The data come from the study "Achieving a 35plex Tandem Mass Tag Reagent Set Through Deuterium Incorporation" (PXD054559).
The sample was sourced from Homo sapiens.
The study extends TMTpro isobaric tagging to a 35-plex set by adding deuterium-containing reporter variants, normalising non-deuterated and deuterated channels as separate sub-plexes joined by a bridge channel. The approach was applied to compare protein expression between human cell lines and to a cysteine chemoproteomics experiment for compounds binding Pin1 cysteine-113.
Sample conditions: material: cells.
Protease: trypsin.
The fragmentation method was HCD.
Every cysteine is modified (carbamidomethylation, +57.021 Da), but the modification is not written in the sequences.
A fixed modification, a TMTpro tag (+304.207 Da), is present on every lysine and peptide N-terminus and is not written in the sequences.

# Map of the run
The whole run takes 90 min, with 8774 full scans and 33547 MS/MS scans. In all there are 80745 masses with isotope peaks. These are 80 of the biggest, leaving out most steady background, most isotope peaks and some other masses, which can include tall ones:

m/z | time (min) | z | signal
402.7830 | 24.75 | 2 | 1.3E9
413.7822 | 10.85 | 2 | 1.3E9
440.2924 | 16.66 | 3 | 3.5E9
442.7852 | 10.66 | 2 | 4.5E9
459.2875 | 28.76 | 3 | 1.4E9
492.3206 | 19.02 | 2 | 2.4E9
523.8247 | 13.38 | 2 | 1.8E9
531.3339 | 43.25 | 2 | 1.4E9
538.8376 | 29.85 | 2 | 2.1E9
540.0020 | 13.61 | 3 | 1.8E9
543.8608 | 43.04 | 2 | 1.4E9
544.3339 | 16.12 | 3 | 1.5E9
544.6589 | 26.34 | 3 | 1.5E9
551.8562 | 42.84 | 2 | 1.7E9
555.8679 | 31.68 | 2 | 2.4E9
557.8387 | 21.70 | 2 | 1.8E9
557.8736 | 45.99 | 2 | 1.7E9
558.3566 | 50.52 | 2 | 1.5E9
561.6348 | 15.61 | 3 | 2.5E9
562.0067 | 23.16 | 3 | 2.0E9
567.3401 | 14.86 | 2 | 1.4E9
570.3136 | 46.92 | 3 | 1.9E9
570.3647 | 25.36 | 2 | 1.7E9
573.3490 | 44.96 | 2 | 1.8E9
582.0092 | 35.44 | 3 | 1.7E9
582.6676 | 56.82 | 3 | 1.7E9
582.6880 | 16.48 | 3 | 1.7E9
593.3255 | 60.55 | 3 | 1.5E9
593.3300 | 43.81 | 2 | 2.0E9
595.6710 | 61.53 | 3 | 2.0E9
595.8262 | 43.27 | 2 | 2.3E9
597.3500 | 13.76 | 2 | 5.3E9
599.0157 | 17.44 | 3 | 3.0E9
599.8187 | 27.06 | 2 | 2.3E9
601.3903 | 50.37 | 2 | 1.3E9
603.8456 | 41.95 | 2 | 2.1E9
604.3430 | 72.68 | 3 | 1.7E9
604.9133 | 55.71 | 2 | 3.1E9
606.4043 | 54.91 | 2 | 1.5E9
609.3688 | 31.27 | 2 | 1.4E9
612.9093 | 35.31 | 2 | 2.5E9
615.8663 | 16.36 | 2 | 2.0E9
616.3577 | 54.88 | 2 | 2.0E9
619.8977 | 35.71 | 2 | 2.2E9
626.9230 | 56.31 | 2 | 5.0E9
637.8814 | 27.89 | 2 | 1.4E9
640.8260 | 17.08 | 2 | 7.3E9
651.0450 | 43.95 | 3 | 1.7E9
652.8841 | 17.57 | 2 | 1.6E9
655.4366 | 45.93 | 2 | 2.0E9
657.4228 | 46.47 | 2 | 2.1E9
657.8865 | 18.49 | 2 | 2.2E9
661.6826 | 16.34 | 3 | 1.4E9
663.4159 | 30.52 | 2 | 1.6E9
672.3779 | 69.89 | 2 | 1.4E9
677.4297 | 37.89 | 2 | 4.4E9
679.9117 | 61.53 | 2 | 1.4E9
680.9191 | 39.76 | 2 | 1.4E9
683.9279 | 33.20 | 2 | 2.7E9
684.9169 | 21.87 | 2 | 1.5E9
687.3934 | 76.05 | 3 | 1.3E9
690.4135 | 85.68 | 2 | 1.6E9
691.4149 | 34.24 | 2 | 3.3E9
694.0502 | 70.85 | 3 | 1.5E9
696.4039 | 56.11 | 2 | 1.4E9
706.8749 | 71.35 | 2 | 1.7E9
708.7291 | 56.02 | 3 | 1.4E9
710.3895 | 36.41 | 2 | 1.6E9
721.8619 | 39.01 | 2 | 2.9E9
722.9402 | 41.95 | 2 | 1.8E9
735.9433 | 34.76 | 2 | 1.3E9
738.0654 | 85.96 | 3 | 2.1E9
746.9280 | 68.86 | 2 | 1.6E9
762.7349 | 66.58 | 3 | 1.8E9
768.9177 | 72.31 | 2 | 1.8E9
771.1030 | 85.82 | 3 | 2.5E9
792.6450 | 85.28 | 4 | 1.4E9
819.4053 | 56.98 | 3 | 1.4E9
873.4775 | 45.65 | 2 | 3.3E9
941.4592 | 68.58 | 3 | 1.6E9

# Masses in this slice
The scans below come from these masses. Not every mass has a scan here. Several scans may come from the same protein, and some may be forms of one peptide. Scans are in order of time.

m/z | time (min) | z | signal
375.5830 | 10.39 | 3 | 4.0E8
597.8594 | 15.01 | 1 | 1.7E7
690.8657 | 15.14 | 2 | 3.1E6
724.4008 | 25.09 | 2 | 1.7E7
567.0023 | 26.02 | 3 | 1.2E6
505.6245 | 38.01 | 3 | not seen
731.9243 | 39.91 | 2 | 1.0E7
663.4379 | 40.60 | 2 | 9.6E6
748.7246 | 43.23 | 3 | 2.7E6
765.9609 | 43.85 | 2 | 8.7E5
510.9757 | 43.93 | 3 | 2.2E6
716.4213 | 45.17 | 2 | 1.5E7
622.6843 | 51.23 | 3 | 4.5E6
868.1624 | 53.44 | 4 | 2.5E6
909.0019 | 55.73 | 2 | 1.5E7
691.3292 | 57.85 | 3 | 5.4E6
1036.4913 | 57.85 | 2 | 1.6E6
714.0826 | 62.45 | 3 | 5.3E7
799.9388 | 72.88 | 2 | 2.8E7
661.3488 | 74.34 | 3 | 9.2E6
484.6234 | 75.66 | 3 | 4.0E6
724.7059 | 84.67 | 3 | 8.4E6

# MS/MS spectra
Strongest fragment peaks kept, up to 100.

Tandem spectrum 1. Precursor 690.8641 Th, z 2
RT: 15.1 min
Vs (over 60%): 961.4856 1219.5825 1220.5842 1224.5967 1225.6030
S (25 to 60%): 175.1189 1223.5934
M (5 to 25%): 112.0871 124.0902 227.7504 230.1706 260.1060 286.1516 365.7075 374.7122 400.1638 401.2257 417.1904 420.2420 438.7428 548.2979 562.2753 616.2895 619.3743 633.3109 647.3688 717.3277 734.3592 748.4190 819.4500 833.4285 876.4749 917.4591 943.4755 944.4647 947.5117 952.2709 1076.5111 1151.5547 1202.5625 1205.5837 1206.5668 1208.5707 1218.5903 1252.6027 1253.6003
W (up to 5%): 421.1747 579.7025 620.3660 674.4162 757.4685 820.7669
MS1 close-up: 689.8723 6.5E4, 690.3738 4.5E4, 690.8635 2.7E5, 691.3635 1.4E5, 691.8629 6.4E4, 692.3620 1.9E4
Annotated peaks: {"175.1189": "y1 +R", "562.2753": "y5", "633.3109": "y6 +A", "734.3592": "y7 +T", "833.4285": "y8 +V", "961.4856": "y9 +Q", "420.2420": "b1 +D", "548.2979": "b2 +Q", "647.3688": "b3 +V", "748.4190": "b4 +T", "819.4500": "b5 +A", "876.4749": "b6 +G", "947.5117": "b7 +A", "286.1516": "y2-NH3", "417.1904": "y3-NH3", "616.2895": "y6-NH3", "717.3277": "y7-NH3", "943.4755": "y9-H2O", "944.4647": "y9-NH3", "619.3743": "a3", "260.1060": "int. GAM", "112.0871": "imm R-NH3"}
Top hit: DQVTAGAMQR, probability 99%
From: Endonuclease III-like protein 1 (NTHL1, P78549)

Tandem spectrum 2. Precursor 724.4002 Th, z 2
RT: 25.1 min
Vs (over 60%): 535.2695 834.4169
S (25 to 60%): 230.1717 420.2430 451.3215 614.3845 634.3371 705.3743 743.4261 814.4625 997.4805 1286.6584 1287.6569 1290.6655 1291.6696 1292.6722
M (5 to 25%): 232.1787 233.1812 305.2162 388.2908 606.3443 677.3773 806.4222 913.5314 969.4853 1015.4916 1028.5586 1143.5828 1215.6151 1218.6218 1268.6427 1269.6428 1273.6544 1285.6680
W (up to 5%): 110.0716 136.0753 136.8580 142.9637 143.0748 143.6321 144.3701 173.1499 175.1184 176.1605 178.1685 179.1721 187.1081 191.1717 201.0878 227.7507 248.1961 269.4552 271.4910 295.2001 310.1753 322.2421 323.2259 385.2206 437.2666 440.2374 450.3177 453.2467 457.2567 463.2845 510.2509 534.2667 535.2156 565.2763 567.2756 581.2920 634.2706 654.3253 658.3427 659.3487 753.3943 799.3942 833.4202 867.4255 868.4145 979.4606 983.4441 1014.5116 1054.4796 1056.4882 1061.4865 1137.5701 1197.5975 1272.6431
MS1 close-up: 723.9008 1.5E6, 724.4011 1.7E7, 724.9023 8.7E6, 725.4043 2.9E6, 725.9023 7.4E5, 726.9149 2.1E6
Annotated peaks: {"451.3215": "y1 +K", "614.3845": "y2 +Y", "743.4261": "y3 +E", "814.4625": "y4 +A", "913.5314": "y5 +V", "1028.5586": "y6 +D", "420.2430": "b1 +D", "535.2695": "b2 +D", "634.3371": "b3 +V", "705.3743": "b4 +A", "834.4169": "b5 +E", "997.4805": "b6 +Y", "979.4606": "b6-H2O", "606.3443": "a3", "677.3773": "a4", "806.4222": "a5", "969.4853": "a6", "201.0878": "int. AE", "136.0753": "imm Y", "305.2162": "whole tag"}
Top hit: DDVAEYK, probability 99%
From: Bystin (BYSL, Q13895)

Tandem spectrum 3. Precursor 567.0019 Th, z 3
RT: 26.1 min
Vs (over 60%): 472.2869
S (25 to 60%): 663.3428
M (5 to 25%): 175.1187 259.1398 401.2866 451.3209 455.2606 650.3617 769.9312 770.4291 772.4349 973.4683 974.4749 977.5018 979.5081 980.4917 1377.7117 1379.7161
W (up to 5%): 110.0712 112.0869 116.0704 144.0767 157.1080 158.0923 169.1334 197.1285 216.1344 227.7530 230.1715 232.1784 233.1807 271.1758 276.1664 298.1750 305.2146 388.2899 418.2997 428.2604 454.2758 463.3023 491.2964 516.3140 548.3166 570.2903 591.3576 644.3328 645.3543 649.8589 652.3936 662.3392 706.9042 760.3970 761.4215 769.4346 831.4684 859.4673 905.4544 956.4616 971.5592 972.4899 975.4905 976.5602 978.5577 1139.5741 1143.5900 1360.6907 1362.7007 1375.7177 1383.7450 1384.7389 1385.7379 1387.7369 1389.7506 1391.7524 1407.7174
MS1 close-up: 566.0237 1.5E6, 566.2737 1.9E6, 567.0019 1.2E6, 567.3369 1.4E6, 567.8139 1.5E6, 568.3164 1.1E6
Annotated peaks: {"175.1187": "y1 +R", "401.2866": "y3 +IL", "516.3140": "y4 +D", "645.3543": "y5 +E", "463.3023": "b3²⁺ +SKT", "649.8589": "b6²⁺ +EED", "157.1080": "y1-H2O", "158.0923": "y1-NH3", "271.1758": "y2-NH3", "112.0869": "imm R-NH3", "305.2146": "whole tag"}
Top hit: SKTEEDILR, probability 90%
From: AP-1 complex-associated regulatory protein (AP1AR, Q63HQ0)
Likely also present: WGDPVTR (2+, m/z 567.82): y2 276.1664, y4 472.2869, b2 548.3166, y6 644.3328, b3 663.3428, b4 760.3970, b5 859.4673

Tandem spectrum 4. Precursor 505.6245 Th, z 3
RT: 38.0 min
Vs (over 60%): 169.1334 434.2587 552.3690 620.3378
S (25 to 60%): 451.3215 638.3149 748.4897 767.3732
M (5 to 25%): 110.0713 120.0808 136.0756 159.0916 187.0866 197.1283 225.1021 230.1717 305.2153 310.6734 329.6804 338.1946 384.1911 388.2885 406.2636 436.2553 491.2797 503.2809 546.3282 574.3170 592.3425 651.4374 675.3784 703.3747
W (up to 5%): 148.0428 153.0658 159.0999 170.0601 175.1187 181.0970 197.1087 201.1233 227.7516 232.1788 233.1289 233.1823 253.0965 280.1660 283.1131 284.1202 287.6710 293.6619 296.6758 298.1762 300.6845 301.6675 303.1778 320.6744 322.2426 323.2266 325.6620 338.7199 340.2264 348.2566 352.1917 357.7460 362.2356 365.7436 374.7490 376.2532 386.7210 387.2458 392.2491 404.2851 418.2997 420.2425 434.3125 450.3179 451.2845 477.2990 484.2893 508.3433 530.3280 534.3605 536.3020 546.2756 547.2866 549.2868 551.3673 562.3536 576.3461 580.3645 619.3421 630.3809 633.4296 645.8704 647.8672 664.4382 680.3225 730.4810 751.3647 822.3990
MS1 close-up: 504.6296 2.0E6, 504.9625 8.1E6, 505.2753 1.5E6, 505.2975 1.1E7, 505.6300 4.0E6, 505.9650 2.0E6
Annotated peaks: {"451.3215": "y1 +K", "552.3690": "y2 +T", "651.4374": "y3 +V", "748.4897": "y4 +P", "374.7490": "y4²⁺", "434.2587": "b1 +E", "620.3378": "b2 +W", "767.3732": "b3 +M[+15.9949]", "534.3605": "y2-H2O", "633.4296": "y3-H2O", "730.4810": "y4-H2O", "365.7436": "y4-H2O²⁺", "703.3747": "b3-CH4SO", "406.2636": "a1", "592.3425": "a2", "484.2893": "prec-CH4SO³⁺", "169.1334": "int. PV-CO", "197.1283": "int. PV", "201.1233": "int. VT", "280.1660": "int. PVT-H2O", "298.1762": "int. PVT", "159.0916": "imm W", "305.2153": "whole tag"}
Top hit: EWM[+15.9949]PVTK, probability 99%
From: Small ribosomal subunit protein uS5 (RPS2, P15880)

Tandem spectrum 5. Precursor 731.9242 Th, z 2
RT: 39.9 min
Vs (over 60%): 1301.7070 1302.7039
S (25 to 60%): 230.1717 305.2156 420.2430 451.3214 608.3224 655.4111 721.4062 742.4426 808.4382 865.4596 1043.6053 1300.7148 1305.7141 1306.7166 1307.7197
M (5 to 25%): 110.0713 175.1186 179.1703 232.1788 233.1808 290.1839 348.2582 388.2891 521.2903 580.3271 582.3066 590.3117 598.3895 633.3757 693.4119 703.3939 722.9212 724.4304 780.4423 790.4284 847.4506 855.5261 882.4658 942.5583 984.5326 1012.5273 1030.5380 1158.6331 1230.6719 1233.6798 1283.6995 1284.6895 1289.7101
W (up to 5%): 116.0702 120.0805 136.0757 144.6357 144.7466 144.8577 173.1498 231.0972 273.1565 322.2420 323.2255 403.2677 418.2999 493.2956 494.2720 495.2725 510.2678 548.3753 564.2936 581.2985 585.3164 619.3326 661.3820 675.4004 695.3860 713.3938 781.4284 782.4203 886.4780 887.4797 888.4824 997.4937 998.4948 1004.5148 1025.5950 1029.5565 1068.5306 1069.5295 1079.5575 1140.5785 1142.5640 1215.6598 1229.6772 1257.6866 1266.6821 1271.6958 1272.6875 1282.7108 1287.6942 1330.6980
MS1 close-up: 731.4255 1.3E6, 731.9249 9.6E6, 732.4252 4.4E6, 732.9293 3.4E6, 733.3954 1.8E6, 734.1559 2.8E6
Annotated peaks: {"451.3214": "y1 +K", "598.3895": "y2 +F", "655.4111": "y3 +G", "742.4426": "y4 +S", "855.5261": "y5 +L", "942.5583": "y6 +S", "1043.6053": "y7 +T", "420.2430": "b1 +D", "521.2903": "b2 +T", "608.3224": "b3 +S", "721.4062": "b4 +L", "808.4382": "b5 +S", "865.4596": "b6 +G", "1012.5273": "b7 +F", "724.4304": "y4-H2O", "1025.5950": "y7-H2O", "590.3117": "b3-H2O", "703.3939": "b4-H2O", "790.4284": "b5-H2O", "847.4506": "b6-H2O", "493.2956": "a2", "580.3271": "a3", "693.4119": "a4", "780.4423": "a5", "984.5326": "a7", "722.9212": "prec-H2O²⁺", "120.0805": "imm F", "305.2156": "whole tag"}
Top hit: DTSLSGFK, probability 99%
From: Solute carrier family 12 member 7 (SLC12A7, Q9Y666)

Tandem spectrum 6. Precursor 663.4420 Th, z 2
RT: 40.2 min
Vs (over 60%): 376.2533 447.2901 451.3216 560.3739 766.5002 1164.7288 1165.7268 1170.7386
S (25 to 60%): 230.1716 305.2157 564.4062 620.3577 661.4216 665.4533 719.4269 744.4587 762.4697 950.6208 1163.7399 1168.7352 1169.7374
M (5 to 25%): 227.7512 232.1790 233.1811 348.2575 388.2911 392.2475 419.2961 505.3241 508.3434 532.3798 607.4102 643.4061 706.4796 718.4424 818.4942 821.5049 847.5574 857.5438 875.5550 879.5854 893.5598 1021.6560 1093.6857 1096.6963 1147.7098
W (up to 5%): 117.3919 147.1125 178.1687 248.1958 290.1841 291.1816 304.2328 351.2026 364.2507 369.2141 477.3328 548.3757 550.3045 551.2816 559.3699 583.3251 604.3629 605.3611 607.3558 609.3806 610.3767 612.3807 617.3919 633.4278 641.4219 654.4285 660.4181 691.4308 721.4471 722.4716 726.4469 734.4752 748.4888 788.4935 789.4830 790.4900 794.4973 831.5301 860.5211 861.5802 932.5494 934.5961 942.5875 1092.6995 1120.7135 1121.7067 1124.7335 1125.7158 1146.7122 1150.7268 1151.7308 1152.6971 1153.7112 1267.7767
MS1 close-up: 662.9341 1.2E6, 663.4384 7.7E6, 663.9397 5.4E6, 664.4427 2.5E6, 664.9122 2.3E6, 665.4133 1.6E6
Annotated peaks: {"451.3216": "y1 +K", "564.4062": "y2 +L", "665.4533": "y3 +T", "766.5002": "y4 +T", "879.5854": "y5 +I", "950.6208": "y6 +A", "376.2533": "b1 +A", "447.2901": "b2 +A", "560.3739": "b3 +I", "661.4216": "b4 +T", "762.4697": "b5 +T", "875.5550": "b6 +L", "748.4888": "y4-H2O", "861.5802": "y5-H2O", "643.4061": "b4-H2O", "744.4587": "b5-H2O", "857.5438": "b6-H2O", "348.2575": "a1", "419.2961": "a2", "532.3798": "a3", "633.4278": "a4", "734.4752": "a5", "847.5574": "a6", "654.4285": "prec-H2O²⁺", "305.2157": "whole tag"}
Top hit: AAITTLK, probability 90%
From: WD repeat-containing protein 3 (WDR3, Q9UNX4)

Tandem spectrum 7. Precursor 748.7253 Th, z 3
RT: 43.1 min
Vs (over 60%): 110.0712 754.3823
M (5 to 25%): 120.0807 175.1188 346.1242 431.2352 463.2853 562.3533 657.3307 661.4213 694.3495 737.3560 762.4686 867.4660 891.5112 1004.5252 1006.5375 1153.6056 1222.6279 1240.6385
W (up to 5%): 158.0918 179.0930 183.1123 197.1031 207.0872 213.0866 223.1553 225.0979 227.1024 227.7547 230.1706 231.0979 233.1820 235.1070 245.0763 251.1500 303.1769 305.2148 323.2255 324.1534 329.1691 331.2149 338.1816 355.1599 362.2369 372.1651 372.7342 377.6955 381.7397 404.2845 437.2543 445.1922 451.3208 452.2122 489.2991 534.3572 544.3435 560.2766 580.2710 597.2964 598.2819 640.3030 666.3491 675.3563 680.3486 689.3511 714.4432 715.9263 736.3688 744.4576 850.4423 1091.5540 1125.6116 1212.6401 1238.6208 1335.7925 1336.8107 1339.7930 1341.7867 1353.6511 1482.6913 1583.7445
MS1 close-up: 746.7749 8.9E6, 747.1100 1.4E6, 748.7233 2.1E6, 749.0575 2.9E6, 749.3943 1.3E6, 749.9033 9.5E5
Annotated peaks: {"175.1188": "y1 +R", "303.1769": "y2 +Q", "431.2352": "y3 +Q", "560.2766": "y4 +E", "657.3307": "y5 +P", "329.1691": "y5²⁺", "754.3823": "y6 +P", "377.6955": "y6²⁺", "867.4660": "y7 +L", "1004.5252": "y8 +H", "1091.5540": "y9 +S", "1238.6208": "y10 +F", "1353.6511": "y11 +D", "1482.6913": "y12 +E", "1583.7445": "y13 +T", "362.2369": "b1 +G", "463.2853": "b2 +T", "562.3533": "b3 +V", "661.4213": "b4 +V", "762.4686": "b5 +T", "891.5112": "b6 +E", "1006.5375": "b7 +D", "1153.6056": "b8 +F", "1240.6385": "b9 +S", "689.3511": "b10²⁺ +H", "158.0918": "y1-NH3", "640.3030": "y5-NH3", "736.3688": "y6-H2O", "737.3560": "y6-NH3", "850.4423": "y7-NH3", "544.3435": "b3-H2O", "744.4576": "b5-H2O", "1222.6279": "b9-H2O", "680.3486": "b10-H2O²⁺", "534.3572": "a3", "1125.6116": "a8", "1212.6401": "a9", "197.1031": "int. SH-CO", "207.0872": "int. SH-H2O", "213.0866": "int. TE-H2O", "223.1553": "int. HL-CO", "225.0979": "int. SH", "227.1024": "int. PE", "231.0979": "int. TE", "235.1070": "int. FS", "245.0763": "int. ED", "251.1500": "int. HL", "324.1534": "int. PPE", "338.1816": "int. SHL", "346.1242": "int. TED", "355.1599": "int. PEQ", "372.1651": "int. FSH", "445.1922": "int. VTED", "452.2122": "int. PPEQ", "580.2710": "int. PPEQQ", "110.0712": "imm H", "120.0807": "imm F", "305.2148": "whole tag"}
Top hit: GTVVTEDFSHLPPEQQR, probability 99%
From: Cdc42-interacting protein 4 (TRIP10, Q15642)

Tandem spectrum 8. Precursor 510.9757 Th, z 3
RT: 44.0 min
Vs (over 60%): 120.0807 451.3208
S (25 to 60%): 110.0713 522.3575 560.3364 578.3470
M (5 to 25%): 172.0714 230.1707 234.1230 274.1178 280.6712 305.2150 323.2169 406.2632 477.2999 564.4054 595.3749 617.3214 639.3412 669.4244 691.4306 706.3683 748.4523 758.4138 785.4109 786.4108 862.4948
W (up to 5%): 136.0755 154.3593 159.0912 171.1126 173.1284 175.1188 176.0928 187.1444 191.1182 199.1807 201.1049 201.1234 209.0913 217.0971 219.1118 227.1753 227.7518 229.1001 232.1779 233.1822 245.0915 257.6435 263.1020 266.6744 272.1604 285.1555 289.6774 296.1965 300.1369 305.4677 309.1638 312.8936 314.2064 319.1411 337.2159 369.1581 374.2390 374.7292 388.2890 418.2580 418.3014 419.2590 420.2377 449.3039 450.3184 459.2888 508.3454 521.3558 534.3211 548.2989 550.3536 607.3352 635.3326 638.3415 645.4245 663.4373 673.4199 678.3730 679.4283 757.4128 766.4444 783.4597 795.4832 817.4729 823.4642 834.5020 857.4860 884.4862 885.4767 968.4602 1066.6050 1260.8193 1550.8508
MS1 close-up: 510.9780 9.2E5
Annotated peaks: {"451.3208": "y1 +K", "522.3575": "y2 +A", "669.4244": "y3 +F", "406.2632": "b1 +T", "477.2999": "b2 +A", "578.3470": "b3 +T", "691.4306": "b4 +L", "748.4523": "b5 +G", "862.4948": "b6 +N", "766.4444": "y4-NH3", "823.4642": "y5-NH3", "459.2888": "b2-H2O", "560.3364": "b3-H2O", "673.4199": "b4-H2O", "449.3039": "a2", "550.3536": "a3", "663.4373": "a4", "834.5020": "a6", "171.1126": "int. LG", "172.0714": "int. GN", "191.1182": "int. FA-CO", "219.1118": "int. FA", "272.1604": "int. TLG", "285.1555": "int. LGN", "319.1411": "int. GNF", "120.0807": "imm F", "305.2150": "whole tag"}
Top hit: TATLGNFAK, probability 99%
From: Small ribosomal subunit protein uS5 (RPS2, P15880)

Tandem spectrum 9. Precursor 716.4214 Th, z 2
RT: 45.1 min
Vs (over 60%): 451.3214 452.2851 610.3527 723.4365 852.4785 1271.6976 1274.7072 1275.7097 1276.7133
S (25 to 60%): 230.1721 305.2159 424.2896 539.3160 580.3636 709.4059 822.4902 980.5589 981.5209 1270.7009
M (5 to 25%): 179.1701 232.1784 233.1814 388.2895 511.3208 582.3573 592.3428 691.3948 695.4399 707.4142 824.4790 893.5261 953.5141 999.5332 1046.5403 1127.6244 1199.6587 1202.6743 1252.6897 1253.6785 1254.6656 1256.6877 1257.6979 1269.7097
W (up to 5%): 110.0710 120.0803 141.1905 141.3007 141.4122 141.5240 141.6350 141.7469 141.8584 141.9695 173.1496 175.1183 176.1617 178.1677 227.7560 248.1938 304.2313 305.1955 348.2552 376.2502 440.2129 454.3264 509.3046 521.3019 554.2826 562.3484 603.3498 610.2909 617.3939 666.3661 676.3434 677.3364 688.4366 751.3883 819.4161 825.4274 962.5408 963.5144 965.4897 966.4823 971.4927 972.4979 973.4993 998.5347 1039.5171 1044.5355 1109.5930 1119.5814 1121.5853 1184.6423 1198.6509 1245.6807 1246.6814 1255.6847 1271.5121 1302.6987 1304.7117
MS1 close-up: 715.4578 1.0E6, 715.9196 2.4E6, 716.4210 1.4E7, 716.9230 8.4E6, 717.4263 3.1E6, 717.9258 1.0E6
Annotated peaks: {"451.3214": "y1 +K", "580.3636": "y2 +E", "709.4059": "y3 +E", "822.4902": "y4 +L", "893.5261": "y5 +A", "980.5589": "y6 +S", "452.2851": "b1 +F", "539.3160": "b2 +S", "610.3527": "b3 +A", "723.4365": "b4 +L", "852.4785": "b5 +E", "981.5209": "b6 +E", "562.3484": "y2-H2O", "691.3948": "y3-H2O", "962.5408": "y6-H2O", "521.3019": "b2-H2O", "592.3428": "b3-H2O", "963.5144": "b6-H2O", "424.2896": "a1", "511.3208": "a2", "582.3573": "a3", "695.4399": "a4", "824.4790": "a5", "707.4142": "prec-H2O²⁺", "120.0803": "imm F", "305.2159": "whole tag"}
Top hit: FSALEEK, probability 99%
From: Myomegalin (PDE4DIP, Q5VU43)

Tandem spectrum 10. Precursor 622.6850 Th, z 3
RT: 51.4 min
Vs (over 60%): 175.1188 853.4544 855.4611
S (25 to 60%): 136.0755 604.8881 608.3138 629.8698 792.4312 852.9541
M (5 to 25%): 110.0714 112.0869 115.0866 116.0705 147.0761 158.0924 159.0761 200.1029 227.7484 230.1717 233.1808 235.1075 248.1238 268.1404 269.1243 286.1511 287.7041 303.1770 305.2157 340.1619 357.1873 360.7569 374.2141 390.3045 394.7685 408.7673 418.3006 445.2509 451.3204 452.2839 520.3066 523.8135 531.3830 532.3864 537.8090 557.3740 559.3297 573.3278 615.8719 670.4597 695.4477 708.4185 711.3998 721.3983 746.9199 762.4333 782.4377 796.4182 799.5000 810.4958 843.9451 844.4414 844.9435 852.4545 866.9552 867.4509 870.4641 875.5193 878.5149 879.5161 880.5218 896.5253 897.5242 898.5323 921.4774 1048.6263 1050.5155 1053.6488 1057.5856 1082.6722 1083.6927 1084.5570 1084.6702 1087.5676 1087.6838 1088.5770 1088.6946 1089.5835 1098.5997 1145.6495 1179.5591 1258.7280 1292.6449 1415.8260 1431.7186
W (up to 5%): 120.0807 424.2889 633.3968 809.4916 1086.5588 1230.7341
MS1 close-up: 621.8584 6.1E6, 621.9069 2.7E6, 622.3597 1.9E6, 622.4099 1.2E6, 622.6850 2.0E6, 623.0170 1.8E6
Annotated peaks: {"175.1188": "y1 +R", "303.1770": "y2 +Q", "374.2141": "y3 +A", "445.2509": "y4 +A", "608.3138": "y5 +Y", "721.3983": "y6 +L", "792.4312": "y7 +A", "921.4774": "y8 +E", "1050.5155": "y9 +E", "1179.5591": "y10 +E", "1292.6449": "y11 +L", "418.3006": "b1 +L", "287.7041": "b2²⁺ +R", "408.7673": "b4²⁺ +LE", "537.8090": "b6²⁺ +EE", "1145.6495": "b7 +A", "573.3278": "b7²⁺", "1258.7280": "b8 +L", "629.8698": "b8²⁺", "711.3998": "b9²⁺ +Y", "746.9199": "b10²⁺ +A", "782.4377": "b11²⁺ +A", "158.0924": "y1-NH3", "286.1511": "y2-NH3", "357.1873": "y3-NH3", "1431.7186": "y12-NH3", "557.3740": "b2-NH3", "670.4597": "b3-NH3", "799.5000": "b4-NH3", "1057.5856": "b6-NH3", "390.3045": "a1", "1230.7341": "a8", "200.1029": "int. AQ", "235.1075": "int. YA", "112.0869": "imm R-NH3", "136.0755": "imm Y", "305.2157": "whole tag"}
Top hit: LRLEEEALYAAQR, probability 99%
From: AP-1 complex-associated regulatory protein (AP1AR, Q63HQ0)

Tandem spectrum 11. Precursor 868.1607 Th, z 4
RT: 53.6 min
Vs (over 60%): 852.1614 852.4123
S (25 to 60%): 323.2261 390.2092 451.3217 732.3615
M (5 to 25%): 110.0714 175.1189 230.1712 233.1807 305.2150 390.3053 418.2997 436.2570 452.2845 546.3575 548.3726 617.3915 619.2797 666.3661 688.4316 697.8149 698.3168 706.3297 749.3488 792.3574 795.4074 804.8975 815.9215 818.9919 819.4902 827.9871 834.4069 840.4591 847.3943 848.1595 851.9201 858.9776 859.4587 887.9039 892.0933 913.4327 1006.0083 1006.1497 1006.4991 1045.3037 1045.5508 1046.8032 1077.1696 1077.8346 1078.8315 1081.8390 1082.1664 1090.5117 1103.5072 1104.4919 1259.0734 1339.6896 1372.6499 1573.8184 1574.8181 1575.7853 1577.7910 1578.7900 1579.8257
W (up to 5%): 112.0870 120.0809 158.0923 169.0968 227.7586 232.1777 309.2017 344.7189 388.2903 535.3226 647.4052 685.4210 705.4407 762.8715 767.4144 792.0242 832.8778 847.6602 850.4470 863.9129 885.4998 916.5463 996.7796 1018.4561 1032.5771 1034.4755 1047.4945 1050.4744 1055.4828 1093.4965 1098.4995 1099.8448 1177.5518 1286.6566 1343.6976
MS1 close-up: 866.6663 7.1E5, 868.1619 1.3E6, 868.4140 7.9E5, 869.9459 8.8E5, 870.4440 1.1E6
Annotated peaks: no ion series assigned
Top hit: not identified

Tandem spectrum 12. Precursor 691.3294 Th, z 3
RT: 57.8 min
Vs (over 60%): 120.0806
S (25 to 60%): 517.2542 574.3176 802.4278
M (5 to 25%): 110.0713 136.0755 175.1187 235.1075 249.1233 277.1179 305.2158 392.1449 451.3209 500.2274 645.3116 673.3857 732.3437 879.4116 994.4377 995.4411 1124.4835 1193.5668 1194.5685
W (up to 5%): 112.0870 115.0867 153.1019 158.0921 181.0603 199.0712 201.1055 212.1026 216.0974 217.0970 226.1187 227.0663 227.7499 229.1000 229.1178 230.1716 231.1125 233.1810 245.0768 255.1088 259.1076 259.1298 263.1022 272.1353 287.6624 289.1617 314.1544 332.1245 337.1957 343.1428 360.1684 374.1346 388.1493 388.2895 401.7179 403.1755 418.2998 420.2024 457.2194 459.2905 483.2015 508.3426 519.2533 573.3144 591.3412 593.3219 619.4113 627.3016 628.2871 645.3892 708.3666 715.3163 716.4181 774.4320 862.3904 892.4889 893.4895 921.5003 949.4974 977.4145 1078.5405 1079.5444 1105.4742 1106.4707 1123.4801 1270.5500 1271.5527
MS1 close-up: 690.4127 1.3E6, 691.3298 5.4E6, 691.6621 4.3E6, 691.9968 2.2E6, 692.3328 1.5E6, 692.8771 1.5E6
Annotated peaks: {"175.1187": "y1 +R", "289.1617": "y2 +N", "420.2024": "y3 +M", "517.2542": "y4 +P", "259.1298": "y4²⁺", "645.3116": "y5 +Q", "732.3437": "y6 +S", "879.4116": "y7 +F", "994.4377": "y8 +D", "1123.4801": "y9 +E", "1270.5500": "y10 +F", "459.2905": "b2 +PG", "574.3176": "b3 +D", "673.3857": "b4 +V", "802.4278": "b5 +E", "949.4974": "b6 +F", "1078.5405": "b7 +E", "1193.5668": "b8 +D", "158.0921": "y1-NH3", "272.1353": "y2-NH3", "403.1755": "y3-NH3", "500.2274": "y4-NH3", "628.2871": "y5-NH3", "715.3163": "y6-NH3", "862.3904": "y7-NH3", "977.4145": "y8-NH3", "1105.4742": "y9-H2O", "1106.4707": "y9-NH3", "645.3892": "a4", "774.4320": "a5", "921.5003": "a6", "201.1055": "int. PM-CO", "216.0974": "int. SQ", "217.0970": "int. FS-H2O", "226.1187": "int. QP", "227.0663": "int. ED-H2O", "229.1000": "int. PM", "229.1178": "int. VE", "235.1075": "int. FS", "245.0768": "int. ED", "249.1233": "int. EF-CO", "259.1076": "int. EF-H2O", "263.1022": "int. DF", "277.1179": "int. EF", "343.1428": "int. PMN", "374.1346": "int. FED-H2O", "392.1449": "int. FED", "112.0870": "imm R-NH3", "120.0806": "imm F", "305.2158": "whole tag", "995.4411": "y8 isotope", "1079.5444": "b7 isotope", "1124.4835": "y9 isotope", "1194.5685": "b8 isotope"}
Top hit: PGDVEFEDFSQPMNR, probability 99%
From: Cdc42-interacting protein 4 (TRIP10, Q15642)

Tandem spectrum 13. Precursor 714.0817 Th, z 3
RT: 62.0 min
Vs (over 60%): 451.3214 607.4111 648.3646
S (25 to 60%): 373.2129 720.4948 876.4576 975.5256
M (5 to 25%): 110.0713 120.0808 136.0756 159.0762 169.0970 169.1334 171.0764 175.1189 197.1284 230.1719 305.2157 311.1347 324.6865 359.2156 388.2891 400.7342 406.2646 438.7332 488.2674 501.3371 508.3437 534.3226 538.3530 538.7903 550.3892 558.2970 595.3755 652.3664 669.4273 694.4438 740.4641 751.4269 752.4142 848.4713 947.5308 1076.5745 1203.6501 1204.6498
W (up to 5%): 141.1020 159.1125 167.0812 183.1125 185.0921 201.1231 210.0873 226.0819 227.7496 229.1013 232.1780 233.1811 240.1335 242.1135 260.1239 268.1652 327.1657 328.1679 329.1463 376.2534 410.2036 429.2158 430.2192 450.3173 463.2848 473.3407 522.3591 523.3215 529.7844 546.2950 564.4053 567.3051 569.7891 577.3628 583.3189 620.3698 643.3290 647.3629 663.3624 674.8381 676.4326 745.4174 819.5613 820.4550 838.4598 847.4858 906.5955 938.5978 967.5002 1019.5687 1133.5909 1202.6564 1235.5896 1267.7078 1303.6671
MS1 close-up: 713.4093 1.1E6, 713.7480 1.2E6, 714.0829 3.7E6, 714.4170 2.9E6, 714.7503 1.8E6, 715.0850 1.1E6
Annotated peaks: {"451.3214": "y1 +K", "550.3892": "y2 +V", "607.4111": "y3 +G", "720.4948": "y4 +L", "819.5613": "y5 +V", "906.5955": "y6 +S", "406.2646": "b1 +T", "534.3226": "b2 +Q", "648.3646": "b3 +N", "745.4174": "b4 +P", "876.4576": "b5 +M", "975.5256": "b6 +V", "1076.5745": "b7 +T", "1133.5909": "b8 +G", "1303.6671": "b10-H2O", "620.3698": "a3", "947.5308": "a6", "159.0762": "int. TG", "183.1125": "int. VT-H2O", "201.1231": "int. VT", "229.1013": "int. PM", "242.1135": "int. TGT-H2O", "260.1239": "int. TGT", "328.1679": "int. PMV", "429.2158": "int. PMVT", "305.2157": "whole tag"}
Top hit: TQNPMVTGTSVLGVK, probability 99%
From: Proteasome subunit beta type-4 (PSMB4, P28070)

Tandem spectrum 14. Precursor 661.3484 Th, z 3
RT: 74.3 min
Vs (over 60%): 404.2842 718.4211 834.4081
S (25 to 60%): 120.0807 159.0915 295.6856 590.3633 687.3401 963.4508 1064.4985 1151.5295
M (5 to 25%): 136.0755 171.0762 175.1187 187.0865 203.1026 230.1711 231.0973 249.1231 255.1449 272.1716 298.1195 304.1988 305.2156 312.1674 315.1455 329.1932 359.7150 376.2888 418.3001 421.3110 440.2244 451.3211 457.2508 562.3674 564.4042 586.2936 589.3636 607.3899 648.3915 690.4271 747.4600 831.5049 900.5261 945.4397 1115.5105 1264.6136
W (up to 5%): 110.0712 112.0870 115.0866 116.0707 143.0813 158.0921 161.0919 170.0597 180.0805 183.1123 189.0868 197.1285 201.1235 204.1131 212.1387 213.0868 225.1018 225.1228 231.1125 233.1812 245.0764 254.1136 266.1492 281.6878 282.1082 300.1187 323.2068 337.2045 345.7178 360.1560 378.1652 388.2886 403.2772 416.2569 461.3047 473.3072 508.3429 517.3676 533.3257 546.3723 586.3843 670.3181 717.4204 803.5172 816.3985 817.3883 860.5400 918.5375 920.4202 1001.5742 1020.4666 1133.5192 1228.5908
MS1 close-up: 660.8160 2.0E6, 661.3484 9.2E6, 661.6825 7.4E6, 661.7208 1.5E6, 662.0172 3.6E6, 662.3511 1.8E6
Annotated peaks: {"175.1187": "y1 +R", "272.1716": "y2 +P", "329.1932": "y3 +G", "457.2508": "y4 +Q", "586.2936": "y5 +E", "687.3401": "y6 +T", "834.4081": "y7 +F", "963.4508": "y8 +E", "1064.4985": "y9 +T", "1151.5295": "y10 +S", "1264.6136": "y11 +L", "404.2842": "b1 +V", "590.3633": "b2 +W", "718.4211": "b3 +Q", "831.5049": "b4 +L", "918.5375": "b5 +S", "158.0921": "y1-NH3", "255.1449": "y2-NH3", "312.1674": "y3-NH3", "440.2244": "y4-NH3", "670.3181": "y6-NH3", "816.3985": "y7-H2O", "817.3883": "y7-NH3", "945.4397": "y8-H2O", "1133.5192": "y10-H2O", "900.5261": "b5-H2O", "1001.5742": "b6-H2O", "376.2888": "a1", "562.3674": "a2", "690.4271": "a3", "161.0919": "int. ST-CO", "171.0762": "int. ST-H2O", "183.1123": "int. LS-H2O", "189.0868": "int. ST", "201.1235": "int. LS", "203.1026": "int. TE-CO", "213.0868": "int. TE-H2O", "231.0973": "int. TE", "231.1125": "int. FT-H2O", "249.1231": "int. FT", "315.1455": "int. WQ", "360.1560": "int. TEF-H2O", "378.1652": "int. TEF", "112.0870": "imm R-NH3", "120.0807": "imm F", "159.0915": "imm W", "305.2156": "whole tag"}
Top hit: VWQLSTEFTEQGPR, probability 99%
From: Cytoplasmic dynein 2 intermediate chain 2 (DYNC2I2, Q96EX3)

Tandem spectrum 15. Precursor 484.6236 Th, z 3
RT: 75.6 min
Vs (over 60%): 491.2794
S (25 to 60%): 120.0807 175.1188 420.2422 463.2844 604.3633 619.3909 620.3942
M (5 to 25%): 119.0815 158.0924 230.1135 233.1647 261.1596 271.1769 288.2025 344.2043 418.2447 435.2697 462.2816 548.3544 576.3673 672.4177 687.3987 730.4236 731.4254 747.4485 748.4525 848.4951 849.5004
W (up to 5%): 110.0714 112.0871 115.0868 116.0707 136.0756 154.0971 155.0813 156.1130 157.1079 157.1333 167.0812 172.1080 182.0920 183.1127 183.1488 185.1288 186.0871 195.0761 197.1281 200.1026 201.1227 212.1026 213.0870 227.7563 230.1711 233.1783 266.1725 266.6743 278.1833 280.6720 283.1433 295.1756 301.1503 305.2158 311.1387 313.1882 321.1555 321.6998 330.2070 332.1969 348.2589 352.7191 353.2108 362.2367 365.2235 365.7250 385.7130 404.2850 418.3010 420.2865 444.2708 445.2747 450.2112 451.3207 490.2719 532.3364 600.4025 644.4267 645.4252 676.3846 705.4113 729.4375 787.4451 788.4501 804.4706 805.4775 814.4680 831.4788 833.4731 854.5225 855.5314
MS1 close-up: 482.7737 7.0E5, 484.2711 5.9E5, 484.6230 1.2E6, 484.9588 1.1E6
Annotated peaks: {"175.1188": "y1 +R", "288.2025": "y2 +L", "435.2697": "y3 +F", "548.3544": "y4 +L", "619.3909": "y5 +A", "747.4485": "y6 +Q", "848.4951": "y7 +T", "420.2422": "b1 +D", "491.2794": "b2 +A", "604.3633": "b3 +I", "705.4113": "b4 +T", "833.4731": "b5 +Q", "157.1079": "y1-H2O", "158.0924": "y1-NH3", "271.1769": "y2-NH3", "418.2447": "y3-NH3", "266.1725": "y4-NH3²⁺", "730.4236": "y6-NH3", "831.4788": "y7-NH3", "687.3987": "b4-H2O", "463.2844": "a2", "576.3673": "a3", "805.4775": "a5", "157.1333": "int. AI-CO", "172.1080": "int. QA-CO", "185.1288": "int. AI", "200.1026": "int. QA", "212.1026": "int. TQ-H2O", "230.1135": "int. TQ", "233.1647": "int. LF-CO", "261.1596": "int. LF", "301.1503": "int. TQA", "313.1882": "int. QAL", "332.1969": "int. ALF", "112.0871": "imm R-NH3", "120.0807": "imm F", "305.2158": "whole tag"}
Top hit: DAITQALFLR, probability 99%
From: WD repeat-containing protein 3 (WDR3, Q9UNX4)

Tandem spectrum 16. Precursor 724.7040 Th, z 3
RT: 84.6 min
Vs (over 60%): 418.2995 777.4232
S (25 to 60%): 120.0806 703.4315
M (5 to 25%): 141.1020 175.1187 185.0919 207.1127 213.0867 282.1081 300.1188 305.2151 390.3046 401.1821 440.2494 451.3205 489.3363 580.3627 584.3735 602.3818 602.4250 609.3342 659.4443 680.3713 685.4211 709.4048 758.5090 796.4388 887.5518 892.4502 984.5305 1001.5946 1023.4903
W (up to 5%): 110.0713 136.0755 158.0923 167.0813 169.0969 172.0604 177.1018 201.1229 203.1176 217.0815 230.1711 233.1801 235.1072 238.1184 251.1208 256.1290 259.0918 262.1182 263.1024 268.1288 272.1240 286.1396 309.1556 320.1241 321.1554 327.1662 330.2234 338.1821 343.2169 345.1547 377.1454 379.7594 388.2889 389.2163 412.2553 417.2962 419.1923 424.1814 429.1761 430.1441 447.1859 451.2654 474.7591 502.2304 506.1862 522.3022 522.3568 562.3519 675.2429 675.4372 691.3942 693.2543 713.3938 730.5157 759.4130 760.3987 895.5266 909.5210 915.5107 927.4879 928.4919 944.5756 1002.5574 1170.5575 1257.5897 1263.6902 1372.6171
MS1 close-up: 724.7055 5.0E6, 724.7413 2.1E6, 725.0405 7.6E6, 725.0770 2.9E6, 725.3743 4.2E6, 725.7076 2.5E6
Annotated peaks: {"175.1187": "y1 +R", "338.1821": "y2 +Y", "451.2654": "y3 +L", "522.3022": "y4 +A", "609.3342": "y5 +S", "680.3713": "y6 +A", "777.4232": "y7 +P", "389.2163": "y7²⁺", "892.4502": "y8 +D", "1023.4903": "y9 +M", "1170.5575": "y10 +F", "1257.5897": "y11 +S", "1372.6171": "y12 +D", "418.2995": "b1 +I", "602.3818": "b3 +PS", "703.4315": "b4 +T", "915.5107": "b6 +PD", "158.0923": "y1-NH3", "321.1554": "y2-NH3", "759.4130": "y7-H2O", "760.3987": "y7-NH3", "584.3735": "b3-H2O", "685.4211": "b4-H2O", "984.5305": "b7-H2O", "390.3046": "a1", "675.4372": "a4", "141.1020": "int. PA-CO", "167.0813": "int. PS-H2O", "169.0969": "int. PA", "185.0919": "int. PS", "207.1127": "int. SF-CO", "213.0867": "int. PD", "235.1072": "int. SF", "238.1184": "int. PAS-H2O", "256.1290": "int. PAS", "268.1288": "int. PST-H2O", "282.1081": "int. PDS-H2O", "286.1396": "int. PST", "300.1188": "int. PDS", "327.1662": "int. PASA", "440.2494": "int. PASAL", "447.1859": "int. PDSF", "693.2543": "int. PDSFMD", "120.0806": "imm F", "136.0755": "imm Y", "305.2151": "whole tag"}
Top hit: IPSTPDSFMDPASALYR, probability 99%
From: Proteasome subunit beta type-4 (PSMB4, P28070)
Likely also present: LAIGVEGGFDLSEEK (3+, m/z 724.74): y1 451.3205, b2 489.3363, y2 580.3627, b4 659.4443, y3 709.4048, b5 758.5090, y4 796.4388, b6 887.5518, y5 909.5210, b7 944.5756, b8 1001.5946, b10 1263.6902

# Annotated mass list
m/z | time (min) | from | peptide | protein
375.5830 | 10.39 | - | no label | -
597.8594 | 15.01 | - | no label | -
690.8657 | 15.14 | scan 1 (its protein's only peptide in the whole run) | DQVTAGAMQR | NTHL1 (rests on one peptide)
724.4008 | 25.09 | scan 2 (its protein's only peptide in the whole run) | DDVAEYK | BYSL (rests on one peptide)
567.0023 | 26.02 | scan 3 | SKTEEDILR | AP1AR
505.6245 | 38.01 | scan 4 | EWM[+15.9949]PVTK | RPS2
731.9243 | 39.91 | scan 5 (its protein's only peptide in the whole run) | DTSLSGFK | SLC12A7 (rests on one peptide)
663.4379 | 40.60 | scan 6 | AAITTLK | WDR3
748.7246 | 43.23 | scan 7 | GTVVTEDFSHLPPEQQR | TRIP10
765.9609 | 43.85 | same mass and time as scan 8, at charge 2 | TATLGNFAK | RPS2
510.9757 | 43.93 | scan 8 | TATLGNFAK | RPS2
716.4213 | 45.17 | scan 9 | FSALEEK | PDE4DIP
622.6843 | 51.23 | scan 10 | LRLEEEALYAAQR | AP1AR
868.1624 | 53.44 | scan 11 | no label | -
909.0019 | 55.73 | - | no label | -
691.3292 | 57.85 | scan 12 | PGDVEFEDFSQPMNR | TRIP10
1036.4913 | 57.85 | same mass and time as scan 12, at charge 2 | PGDVEFEDFSQPMNR | TRIP10
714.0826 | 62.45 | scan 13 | TQNPMVTGTSVLGVK | PSMB4
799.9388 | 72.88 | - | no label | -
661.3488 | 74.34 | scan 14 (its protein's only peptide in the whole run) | VWQLSTEFTEQGPR | DYNC2I2 (rests on one peptide)
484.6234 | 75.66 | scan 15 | DAITQALFLR | WDR3
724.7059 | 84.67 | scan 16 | IPSTPDSFMDPASALYR | PSMB4

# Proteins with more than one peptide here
- Scans 3 and 10: 2 peptides of AP-1 complex-associated regulatory protein (AP1AR, Q63HQ0). These scans cover residues 102-114 and 226-234 of its 302 residues.
- Scans 4 and 8: 2 peptides of Small ribosomal subunit protein uS5 (RPS2, P15880). These scans cover residues 59-65 and 230-238 of its 293 residues.
- Scans 6 and 15: 2 peptides of WD repeat-containing protein 3 (WDR3, Q9UNX4). These scans cover residues 108-114 and 150-159 of its 943 residues.
- Scans 7 and 12: 2 peptides of Cdc42-interacting protein 4 (TRIP10, Q15642). These scans cover residues 279-293 and 384-400 of its 601 residues.
- Scans 13 and 16: 2 peptides of Proteasome subunit beta type-4 (PSMB4, P28070). These scans cover residues 24-40 and 46-60 of its 264 residues.